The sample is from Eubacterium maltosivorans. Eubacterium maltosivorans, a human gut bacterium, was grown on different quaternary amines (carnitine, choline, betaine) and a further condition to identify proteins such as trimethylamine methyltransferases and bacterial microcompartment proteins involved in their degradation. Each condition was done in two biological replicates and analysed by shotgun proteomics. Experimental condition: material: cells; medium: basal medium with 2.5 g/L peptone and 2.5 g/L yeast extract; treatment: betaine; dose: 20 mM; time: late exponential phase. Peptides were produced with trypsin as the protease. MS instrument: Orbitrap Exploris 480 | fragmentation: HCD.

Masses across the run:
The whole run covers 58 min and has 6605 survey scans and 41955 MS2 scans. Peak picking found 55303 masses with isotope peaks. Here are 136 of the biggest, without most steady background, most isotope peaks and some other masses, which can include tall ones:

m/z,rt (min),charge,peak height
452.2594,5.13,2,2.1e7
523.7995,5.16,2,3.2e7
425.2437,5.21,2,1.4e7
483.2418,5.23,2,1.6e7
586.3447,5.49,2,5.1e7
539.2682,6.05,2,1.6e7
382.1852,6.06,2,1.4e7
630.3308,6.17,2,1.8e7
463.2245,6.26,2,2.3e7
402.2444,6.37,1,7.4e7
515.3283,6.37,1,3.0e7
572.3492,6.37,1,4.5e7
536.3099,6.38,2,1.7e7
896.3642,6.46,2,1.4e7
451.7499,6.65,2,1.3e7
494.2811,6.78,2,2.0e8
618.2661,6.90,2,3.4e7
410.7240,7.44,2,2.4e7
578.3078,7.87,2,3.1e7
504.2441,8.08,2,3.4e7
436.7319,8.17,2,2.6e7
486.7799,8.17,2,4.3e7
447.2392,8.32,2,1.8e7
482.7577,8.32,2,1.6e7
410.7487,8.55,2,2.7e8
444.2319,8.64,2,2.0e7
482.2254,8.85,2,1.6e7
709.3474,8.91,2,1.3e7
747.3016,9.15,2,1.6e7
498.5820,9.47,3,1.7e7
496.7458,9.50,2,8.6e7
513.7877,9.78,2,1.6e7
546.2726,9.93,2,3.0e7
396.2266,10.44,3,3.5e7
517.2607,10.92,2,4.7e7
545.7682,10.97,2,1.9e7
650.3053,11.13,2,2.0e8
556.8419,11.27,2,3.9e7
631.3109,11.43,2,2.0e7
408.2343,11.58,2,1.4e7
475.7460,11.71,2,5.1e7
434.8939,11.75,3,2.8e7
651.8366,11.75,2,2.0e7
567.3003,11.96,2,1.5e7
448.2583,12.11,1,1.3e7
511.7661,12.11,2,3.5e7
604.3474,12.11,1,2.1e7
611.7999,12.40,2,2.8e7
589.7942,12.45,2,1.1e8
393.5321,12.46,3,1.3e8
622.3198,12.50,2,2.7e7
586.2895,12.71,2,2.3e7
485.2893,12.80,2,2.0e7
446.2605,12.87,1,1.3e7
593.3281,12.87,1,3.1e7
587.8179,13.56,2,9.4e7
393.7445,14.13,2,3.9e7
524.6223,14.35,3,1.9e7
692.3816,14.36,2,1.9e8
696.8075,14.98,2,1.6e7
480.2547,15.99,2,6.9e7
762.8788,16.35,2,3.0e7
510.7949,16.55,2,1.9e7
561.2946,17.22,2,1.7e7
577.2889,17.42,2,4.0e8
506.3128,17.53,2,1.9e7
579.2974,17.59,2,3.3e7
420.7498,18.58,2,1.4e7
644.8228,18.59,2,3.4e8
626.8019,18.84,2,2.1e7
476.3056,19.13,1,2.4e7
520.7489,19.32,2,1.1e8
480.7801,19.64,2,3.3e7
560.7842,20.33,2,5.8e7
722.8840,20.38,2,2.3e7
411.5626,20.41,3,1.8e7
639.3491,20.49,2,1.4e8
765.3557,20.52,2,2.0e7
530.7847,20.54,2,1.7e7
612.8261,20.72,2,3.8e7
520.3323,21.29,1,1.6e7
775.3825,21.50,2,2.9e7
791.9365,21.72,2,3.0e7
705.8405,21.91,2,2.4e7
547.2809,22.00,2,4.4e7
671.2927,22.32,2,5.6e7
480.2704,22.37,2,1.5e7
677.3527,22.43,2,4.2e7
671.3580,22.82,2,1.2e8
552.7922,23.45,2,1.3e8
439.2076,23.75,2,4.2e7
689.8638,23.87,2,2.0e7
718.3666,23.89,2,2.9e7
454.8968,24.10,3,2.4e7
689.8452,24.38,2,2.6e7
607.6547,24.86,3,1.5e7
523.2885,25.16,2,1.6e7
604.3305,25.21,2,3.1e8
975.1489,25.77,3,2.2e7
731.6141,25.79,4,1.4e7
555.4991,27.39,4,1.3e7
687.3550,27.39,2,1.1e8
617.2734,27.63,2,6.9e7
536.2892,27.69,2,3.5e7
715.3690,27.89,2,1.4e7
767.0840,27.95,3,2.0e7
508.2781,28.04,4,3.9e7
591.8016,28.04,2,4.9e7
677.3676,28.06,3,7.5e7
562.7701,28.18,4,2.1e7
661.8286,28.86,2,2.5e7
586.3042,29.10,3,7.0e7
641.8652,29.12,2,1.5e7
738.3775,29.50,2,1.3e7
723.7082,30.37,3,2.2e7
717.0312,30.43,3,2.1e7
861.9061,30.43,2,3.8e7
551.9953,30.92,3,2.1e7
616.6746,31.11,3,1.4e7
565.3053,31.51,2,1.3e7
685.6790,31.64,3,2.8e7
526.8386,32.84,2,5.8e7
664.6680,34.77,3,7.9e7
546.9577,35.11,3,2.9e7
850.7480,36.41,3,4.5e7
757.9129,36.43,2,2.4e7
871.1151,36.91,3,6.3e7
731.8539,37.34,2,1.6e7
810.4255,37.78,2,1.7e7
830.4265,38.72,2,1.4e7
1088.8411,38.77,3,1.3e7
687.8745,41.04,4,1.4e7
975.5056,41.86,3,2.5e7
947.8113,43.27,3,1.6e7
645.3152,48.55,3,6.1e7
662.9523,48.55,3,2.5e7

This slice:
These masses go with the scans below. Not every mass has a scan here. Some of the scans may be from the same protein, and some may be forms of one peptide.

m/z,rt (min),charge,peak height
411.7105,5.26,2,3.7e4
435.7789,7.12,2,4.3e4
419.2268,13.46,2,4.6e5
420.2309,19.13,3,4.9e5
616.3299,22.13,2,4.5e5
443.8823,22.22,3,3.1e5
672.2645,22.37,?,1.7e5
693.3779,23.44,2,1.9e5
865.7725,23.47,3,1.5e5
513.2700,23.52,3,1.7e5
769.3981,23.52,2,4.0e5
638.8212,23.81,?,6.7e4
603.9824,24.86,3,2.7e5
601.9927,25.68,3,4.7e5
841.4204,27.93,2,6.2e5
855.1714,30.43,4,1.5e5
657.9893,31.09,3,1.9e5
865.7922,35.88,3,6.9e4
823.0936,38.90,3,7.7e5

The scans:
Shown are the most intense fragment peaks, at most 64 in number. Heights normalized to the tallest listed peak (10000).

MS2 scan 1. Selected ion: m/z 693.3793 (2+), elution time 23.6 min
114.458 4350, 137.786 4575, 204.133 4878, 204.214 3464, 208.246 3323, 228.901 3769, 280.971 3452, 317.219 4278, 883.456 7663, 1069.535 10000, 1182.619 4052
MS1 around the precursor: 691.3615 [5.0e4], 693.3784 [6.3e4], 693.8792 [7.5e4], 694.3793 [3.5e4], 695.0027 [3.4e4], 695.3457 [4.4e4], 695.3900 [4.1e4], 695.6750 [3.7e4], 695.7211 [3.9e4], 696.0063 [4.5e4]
Peak annotations:
- 204.133: y2 +GK
- 317.219: y3 +I
- 883.456: b7
- 1069.535: b8 +W
- 1182.619: b9 +I
Peptide candidates:
- IRLEQENWIGK | fairly high

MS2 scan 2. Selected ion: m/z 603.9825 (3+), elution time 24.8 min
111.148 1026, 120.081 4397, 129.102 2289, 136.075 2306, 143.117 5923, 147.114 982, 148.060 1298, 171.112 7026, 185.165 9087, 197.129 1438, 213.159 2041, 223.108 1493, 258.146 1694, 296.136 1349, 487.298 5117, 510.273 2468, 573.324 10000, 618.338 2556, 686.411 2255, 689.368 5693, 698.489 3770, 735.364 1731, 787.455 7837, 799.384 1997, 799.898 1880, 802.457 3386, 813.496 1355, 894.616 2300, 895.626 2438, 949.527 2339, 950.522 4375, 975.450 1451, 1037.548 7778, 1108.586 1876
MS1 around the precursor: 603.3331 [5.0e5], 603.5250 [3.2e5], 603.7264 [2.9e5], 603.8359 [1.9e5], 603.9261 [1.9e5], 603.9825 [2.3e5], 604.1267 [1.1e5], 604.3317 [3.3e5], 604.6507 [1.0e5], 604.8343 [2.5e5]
Peak annotations:
- 147.114: y1 +K
- 487.298: y4 +PSR
- 618.338: y5 +M
- 689.368: y6 +A
- 802.457: y7 +I
- 949.527: y8 +F
- 799.384: y14^2+
- 213.159: b2 +VI
- 129.102: y1-18
- 185.165: a2
- 120.081: imm(F)
- 136.075: imm(Y)
Peptide candidates:
- VIEGQNGYFIAMPSRK | fairly high
Looks chimeric with: VASYTLPDLTK, 2+, precursor 604.33. Ions: b2 171.112, b3 258.146, y5 573.324, y6 686.411, y7 787.455, y8 950.522, y9 1037.548, y10 1108.586

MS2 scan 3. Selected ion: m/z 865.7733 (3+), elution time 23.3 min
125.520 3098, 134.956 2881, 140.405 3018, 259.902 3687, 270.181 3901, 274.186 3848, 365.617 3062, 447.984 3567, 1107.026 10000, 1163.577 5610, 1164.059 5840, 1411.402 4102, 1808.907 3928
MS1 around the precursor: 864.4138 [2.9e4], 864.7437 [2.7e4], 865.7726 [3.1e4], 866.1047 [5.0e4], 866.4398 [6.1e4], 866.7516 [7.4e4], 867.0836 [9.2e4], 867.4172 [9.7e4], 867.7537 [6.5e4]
Peak annotations:
- 274.186: y2 +VR
- 1107.026: y21^2+
- 1163.577: y22^2+ +I
- 270.181: b3 +VAV
Peptide candidates:
- VAVIGYGSQGHAHALNMKESGVDVR | low

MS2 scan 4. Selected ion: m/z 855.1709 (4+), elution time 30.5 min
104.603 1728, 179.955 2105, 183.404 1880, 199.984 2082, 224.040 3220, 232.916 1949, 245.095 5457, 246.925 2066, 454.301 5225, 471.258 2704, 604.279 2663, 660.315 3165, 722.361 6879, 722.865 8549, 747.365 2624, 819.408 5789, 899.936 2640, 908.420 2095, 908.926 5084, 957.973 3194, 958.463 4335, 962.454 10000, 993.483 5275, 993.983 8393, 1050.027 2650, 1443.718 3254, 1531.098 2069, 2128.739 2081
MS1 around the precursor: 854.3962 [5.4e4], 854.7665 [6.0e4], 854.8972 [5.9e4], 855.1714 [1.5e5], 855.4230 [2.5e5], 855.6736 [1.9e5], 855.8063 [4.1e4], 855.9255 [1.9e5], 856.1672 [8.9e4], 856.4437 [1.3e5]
Peak annotations:
- 1443.718: y14
- 722.361: y14^2+
- 908.420: y17^2+ +EQD
- 957.973: y18^2+ +V
- 993.483: y19^2+ +A
- 1050.027: y20^2+ +I
- 819.408: y23^3+ +PM[Oxidation]L
- 962.454: b9
- 660.315: b12^2+ +PM[Oxidation]L
- 471.258: internal-PM[Oxidation]LI
- 722.865: y14^2+ M+1
- 993.983: y19^2+ M+1
Peptide candidates:
- SQFEKGEGVPM[Oxidation]LIAVEQDPSGNTHDIGLAYAK | low

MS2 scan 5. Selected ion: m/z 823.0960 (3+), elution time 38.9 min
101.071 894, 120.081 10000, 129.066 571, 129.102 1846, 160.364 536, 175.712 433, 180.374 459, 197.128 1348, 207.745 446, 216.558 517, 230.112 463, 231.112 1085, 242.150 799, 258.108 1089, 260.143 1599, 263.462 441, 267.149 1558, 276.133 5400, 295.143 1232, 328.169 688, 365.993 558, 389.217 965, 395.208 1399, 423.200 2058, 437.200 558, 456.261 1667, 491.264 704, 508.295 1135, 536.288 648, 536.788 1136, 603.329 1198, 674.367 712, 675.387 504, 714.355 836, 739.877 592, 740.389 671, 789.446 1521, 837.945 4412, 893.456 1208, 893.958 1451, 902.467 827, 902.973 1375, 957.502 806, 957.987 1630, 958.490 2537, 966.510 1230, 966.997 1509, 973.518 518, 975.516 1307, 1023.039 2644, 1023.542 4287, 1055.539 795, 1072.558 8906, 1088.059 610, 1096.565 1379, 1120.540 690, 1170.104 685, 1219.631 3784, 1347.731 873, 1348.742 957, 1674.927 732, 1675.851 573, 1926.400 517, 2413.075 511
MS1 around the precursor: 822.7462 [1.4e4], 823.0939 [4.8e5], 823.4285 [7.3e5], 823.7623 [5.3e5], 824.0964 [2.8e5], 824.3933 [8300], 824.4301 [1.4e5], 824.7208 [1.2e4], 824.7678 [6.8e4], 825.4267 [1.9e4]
Peak annotations:
- 789.446: y7
- 975.516: y9 +AD
- 1072.558: y10 +P
- 536.788: y10^2+
- 1219.631: y11 +F
- 1347.731: y12 +K
- 674.367: y12^2+
- 739.877: y13^2+ +M
- 837.945: y15^2+ +PV
- 902.467: y16^2+ +E
- 966.510: y17^2+ +Q
- 1023.039: y18^2+ +L
- 1096.565: y19^2+ +F
- 1170.104: y20^2+ +F
- 129.066: b2 +GA
- 276.133: b3 +F
- 423.200: b4 +F
- 536.288: b5 +L
- 1120.540: b10
- 129.102: y1-18
- 957.502: y9-18
- 958.490: y9-17
- 1055.539: y10-17
- 893.456: y16-18^2+
- 893.958: y16-17^2+
- 957.987: y17-17^2+
- 1088.059: y19-17^2+
- 101.071: a2
- 395.208: a4
- 197.128: internal-PV
- 230.112: internal-QE-28
- 242.150: internal-LQ
- 258.108: internal-QE
- 260.143: internal-MK
- 267.149: internal-FF-28
- 295.143: internal-FF
- 328.169: internal-PVM
- 389.217: internal-FLQ
- 456.261: internal-PVMK
- 603.329: internal-PVMKF
- 120.081: imm(F)
- 902.973: y16^2+ M+1
- 1023.542: y18^2+ M+1
- 1348.742: y12 M+1
Peptide candidates:
- GAFFLQEPVMKFPADNTLNSLK | high

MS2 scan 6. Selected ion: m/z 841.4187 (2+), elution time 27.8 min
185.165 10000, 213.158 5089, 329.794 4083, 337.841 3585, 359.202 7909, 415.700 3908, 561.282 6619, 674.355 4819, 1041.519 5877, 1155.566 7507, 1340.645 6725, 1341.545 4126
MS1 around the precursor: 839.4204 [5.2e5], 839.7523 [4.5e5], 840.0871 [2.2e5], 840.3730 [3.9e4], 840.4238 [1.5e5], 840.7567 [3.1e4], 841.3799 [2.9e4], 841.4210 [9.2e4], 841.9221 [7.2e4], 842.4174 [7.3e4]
Relative to scan 2, the neutral mass is about 128.10 Da lighter. Shared peaks include scan 2's b2. Moved by the same mass: that scan's y4 to 359.202 (y3 here), y7 to 674.355 (y6 here).
Peak annotations:
- 359.202: y3 +PSR
- 561.282: y5 +AM
- 674.355: y6 +I
- 1041.519: y9 +GYF
- 1155.566: y10 +N
- 1340.645: y12 +GQ
- 213.158: b2 +VI
- 185.165: a2
Peptide candidates:
- VIEGQNGYFIAMPSR | high

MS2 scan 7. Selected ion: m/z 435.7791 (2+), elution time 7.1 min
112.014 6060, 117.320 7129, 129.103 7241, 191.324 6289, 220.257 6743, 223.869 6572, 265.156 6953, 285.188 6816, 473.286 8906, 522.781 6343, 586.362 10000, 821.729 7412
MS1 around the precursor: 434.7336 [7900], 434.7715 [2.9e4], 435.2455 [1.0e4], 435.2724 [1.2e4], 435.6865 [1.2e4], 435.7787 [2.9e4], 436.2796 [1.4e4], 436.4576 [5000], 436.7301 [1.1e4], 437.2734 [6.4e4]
Peak annotations:
- 473.286: y4
- 586.362: y5 +I
- 285.188: b3 +GKV
Peptide candidates:
- GKVIAINR | very low

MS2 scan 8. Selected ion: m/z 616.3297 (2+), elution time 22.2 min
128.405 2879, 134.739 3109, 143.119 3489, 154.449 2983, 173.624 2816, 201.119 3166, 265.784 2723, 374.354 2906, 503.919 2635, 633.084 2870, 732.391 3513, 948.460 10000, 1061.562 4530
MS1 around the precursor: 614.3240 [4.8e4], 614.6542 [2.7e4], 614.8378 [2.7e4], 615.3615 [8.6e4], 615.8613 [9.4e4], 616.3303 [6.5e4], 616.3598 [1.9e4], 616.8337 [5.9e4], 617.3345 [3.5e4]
Peak annotations:
- 732.391: y6
- 948.460: y8 +SE
- 1061.562: y9 +I
- 143.119: a2
Peptide candidates:
- GIISEEEVISR | fairly high

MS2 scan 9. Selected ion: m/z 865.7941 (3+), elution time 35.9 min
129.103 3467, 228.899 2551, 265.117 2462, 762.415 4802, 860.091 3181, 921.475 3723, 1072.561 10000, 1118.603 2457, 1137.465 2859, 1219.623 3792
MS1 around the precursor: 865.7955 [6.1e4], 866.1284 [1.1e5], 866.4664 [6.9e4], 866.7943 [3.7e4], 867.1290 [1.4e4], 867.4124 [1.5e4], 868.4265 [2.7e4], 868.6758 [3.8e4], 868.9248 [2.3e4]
Peak annotations:
- 1072.561: y10
- 1219.623: y11 +F
- 921.475: b8
- 762.415: b13^2+
- 129.103: y1-18
Peptide candidates:
- KGAFFLQEPVMKFPADNTLNSLK | low

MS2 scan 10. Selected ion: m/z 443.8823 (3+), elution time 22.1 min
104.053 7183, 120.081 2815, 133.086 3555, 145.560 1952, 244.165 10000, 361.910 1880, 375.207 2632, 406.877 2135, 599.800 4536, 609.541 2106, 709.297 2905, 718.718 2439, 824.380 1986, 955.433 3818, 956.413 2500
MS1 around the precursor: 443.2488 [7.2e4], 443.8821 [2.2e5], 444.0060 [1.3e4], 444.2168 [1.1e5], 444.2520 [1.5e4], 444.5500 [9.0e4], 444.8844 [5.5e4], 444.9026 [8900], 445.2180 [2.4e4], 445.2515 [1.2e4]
Peak annotations:
- 244.165: y2 +PK
- 375.207: y3 +M
- 599.800: y9^2+
- 709.297: b5
- 955.433: b7 +FV
- 104.053: imm(M)
- 120.081: imm(F)
Peptide candidates:
- MYREEFVMPK | fairly high

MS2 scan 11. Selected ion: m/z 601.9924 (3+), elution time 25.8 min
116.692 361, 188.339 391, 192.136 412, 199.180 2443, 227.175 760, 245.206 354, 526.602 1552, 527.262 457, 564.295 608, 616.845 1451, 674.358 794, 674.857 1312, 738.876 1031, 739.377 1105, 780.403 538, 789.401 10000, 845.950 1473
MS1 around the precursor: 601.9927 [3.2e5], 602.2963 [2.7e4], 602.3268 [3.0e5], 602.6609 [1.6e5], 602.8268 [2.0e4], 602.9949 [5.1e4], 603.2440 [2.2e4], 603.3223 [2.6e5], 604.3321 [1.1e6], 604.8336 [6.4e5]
Peak annotations:
- 616.845: y10^2+
- 674.358: y11^2+ +D
- 738.876: y12^2+ +E
- 789.401: y13^2+ +T
- 526.602: y13^3+
- 845.950: y14^2+ +I
- 564.295: y14^3+
- 227.175: b2 +II
- 780.403: y13-18^2+
- 199.180: a2
- 739.377: y12^2+ M+1
Peptide candidates:
- IITEDTKEAMREVLR | fairly high

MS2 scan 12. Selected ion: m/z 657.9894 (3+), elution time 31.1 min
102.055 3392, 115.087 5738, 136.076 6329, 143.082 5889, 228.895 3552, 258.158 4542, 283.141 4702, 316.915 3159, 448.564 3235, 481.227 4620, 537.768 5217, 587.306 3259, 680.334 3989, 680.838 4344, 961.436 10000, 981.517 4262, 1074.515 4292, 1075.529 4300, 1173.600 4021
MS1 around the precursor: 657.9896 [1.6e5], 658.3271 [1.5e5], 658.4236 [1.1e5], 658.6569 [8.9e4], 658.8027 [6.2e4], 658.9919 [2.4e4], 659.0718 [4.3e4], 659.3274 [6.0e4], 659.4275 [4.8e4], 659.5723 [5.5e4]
Peak annotations:
- 961.436: y9
- 481.227: y9^2+
- 1074.515: y10 +I
- 537.768: y10^2+
- 1173.600: y11 +V
- 587.306: y11^2+
- 680.334: y12^2+ +W
- 143.082: b2 +AA
- 115.087: a2
- 102.055: imm(E)
- 680.838: y12^2+ M+1
Peptide candidates:
- AAENNLWVIDAGHFGTEK | fairly high

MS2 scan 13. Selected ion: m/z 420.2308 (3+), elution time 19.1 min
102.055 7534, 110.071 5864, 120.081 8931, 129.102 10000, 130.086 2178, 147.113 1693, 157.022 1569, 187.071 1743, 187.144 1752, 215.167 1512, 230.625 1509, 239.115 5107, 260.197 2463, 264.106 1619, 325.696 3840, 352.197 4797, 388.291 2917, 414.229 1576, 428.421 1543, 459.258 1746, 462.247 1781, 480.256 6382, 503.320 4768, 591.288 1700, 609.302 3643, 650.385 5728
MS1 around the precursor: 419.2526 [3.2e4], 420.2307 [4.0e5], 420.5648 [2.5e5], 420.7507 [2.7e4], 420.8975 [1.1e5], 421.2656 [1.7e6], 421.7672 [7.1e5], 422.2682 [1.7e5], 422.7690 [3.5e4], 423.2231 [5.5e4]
Peak annotations:
- 147.113: y1 +K
- 260.197: y2 +I
- 388.291: y3 +K
- 503.320: y4 +D
- 650.385: y5 +F
- 325.696: y5^2+
- 239.115: b2 +HT
- 352.197: b3 +I
- 480.256: b5 +AG
- 609.302: b6 +E
- 129.102: y1-18
- 130.086: y1-17
- 462.247: b5-18
- 591.288: b6-18
- 414.229: parent-18^3+
- 187.071: internal-GE
- 102.055: imm(E)
- 110.071: imm(H)
- 120.081: imm(F)
Peptide candidates:
- HTIAGEFDKIK | high

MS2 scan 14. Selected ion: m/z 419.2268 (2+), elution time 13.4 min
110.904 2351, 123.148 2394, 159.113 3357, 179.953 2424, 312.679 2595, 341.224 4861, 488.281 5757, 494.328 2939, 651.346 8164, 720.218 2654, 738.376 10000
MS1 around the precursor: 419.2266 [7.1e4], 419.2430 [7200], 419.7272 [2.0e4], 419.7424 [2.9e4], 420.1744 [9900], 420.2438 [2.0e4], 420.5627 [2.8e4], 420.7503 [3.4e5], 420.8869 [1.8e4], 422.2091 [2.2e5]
Peak annotations:
- 488.281: y4
- 651.346: y5 +Y
- 738.376: y6 +S
- 159.113: a2
Peptide candidates:
- VSYAELR | high

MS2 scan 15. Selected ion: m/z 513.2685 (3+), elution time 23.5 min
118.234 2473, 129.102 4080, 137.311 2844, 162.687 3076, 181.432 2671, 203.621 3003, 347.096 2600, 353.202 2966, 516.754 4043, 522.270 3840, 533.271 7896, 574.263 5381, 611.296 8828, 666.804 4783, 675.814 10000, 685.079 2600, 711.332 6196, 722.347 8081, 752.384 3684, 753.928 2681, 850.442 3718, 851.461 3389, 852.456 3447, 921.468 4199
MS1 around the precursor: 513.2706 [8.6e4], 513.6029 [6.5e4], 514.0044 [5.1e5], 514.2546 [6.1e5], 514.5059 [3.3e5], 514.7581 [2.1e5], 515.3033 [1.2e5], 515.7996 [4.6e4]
Peak annotations:
- 752.384: y6
- 851.461: y7 +V
- 574.263: b5
- 129.102: y1-18
Peptide candidates:
- KEMQGIVLEAYEK | fairly high
Looks chimeric with: KFDAAVAEGDQAKAEEAFR, 4+, precursor 514.00. Ions: y4 522.270, b5 533.271, y6 722.347, y7 850.442

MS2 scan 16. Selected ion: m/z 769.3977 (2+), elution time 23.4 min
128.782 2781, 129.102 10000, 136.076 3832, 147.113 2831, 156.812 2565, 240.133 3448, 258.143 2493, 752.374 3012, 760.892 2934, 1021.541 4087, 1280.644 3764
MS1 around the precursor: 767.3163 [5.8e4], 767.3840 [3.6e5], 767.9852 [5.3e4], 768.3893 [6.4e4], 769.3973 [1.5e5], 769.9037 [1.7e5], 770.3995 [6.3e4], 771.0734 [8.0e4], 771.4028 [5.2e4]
Peak annotations:
- 147.113: y1 +K
- 752.374: y6
- 1021.541: y9 +GIV
- 1280.644: y11 +MQ
- 258.143: b2 +KE
- 129.102: y1-18
- 240.133: b2-18
- 760.892: parent-17^2+
- 136.076: imm(Y)
Peptide candidates:
- KEMQGIVLEAYEK | fairly high

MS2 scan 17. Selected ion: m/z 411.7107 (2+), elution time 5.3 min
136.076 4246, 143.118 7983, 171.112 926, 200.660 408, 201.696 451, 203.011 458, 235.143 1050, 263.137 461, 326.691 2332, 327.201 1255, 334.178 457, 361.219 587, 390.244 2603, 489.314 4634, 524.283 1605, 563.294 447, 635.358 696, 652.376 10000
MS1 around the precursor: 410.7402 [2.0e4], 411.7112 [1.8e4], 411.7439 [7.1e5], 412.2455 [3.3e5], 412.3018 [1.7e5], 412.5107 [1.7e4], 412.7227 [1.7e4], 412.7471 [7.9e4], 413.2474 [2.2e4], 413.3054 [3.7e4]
Peak annotations: nothing assigned
Peptide candidates: not identified

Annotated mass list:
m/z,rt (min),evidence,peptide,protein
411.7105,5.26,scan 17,unknown,-
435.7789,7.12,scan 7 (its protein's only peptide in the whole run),GKVIAINR (only a guess),"MOSC domain-containing protein (A0A4P9C5P0), if the peptide is right (rests on one peptide)"
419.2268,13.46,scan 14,VSYAELR,Homocysteine biosynthesis enzyme sulfur-incorporation domain-containing protein (A0A4P9CE27)
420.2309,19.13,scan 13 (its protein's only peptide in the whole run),HTIAGEFDKIK,Uncharacterized protein (A0A2A5TG40) (rests on one peptide)
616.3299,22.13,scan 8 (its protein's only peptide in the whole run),GIISEEEVISR,Linear primary-alkylsulfatase (A0A4P9C6Q5) (rests on one peptide)
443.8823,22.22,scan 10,MYREEFVMPK,Trimethylamine methyltransferase (A0A4V1GM65)
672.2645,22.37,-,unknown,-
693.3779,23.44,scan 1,IRLEQENWIGK,leuS
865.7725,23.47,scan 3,VAVIGYGSQGHAHALNMKESGVDVR (uncertain),"ilvC, if the peptide is right"
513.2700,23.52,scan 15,KEMQGIVLEAYEK,spoVG
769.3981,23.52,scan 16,KEMQGIVLEAYEK,spoVG
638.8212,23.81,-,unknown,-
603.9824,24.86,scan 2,VIEGQNGYFIAMPSRK,spoVG
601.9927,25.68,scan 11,IITEDTKEAMREVLR,ilvC
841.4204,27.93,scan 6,VIEGQNGYFIAMPSR,spoVG
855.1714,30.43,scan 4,SQFEKGEGVPM[Oxidation]LIAVEQDPSGNTHDIGLAYAK (uncertain),"ilvC, if the peptide is right"
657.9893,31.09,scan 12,AAENNLWVIDAGHFGTEK,GTP cyclohydrolase 1 type 2 homolog (A0A4P9C4P2)
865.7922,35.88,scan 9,KGAFFLQEPVMKFPADNTLNSLK (uncertain),"Homocysteine biosynthesis enzyme sulfur-incorporation domain-containing protein (A0A4P9CE27), if the peptide is right"
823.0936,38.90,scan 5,GAFFLQEPVMKFPADNTLNSLK,Homocysteine biosynthesis enzyme sulfur-incorporation domain-containing protein (A0A4P9CE27)

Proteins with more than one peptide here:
- Scans 2, 6, 15 and 16: 3 peptides of Putative septation protein SpoVG (spoVG, A0A4P9C7Q3). These scans cover residues 36-51 and 70-82 of its 108 residues.
- Scans 5 and 14: 2 peptides of Homocysteine biosynthesis enzyme sulfur-incorporation domain-containing protein (CPZ25_018535, A0A4P9CE27). These scans cover residues 316-322 and 358-379 of its 386 residues. Scan 9 may belong here too.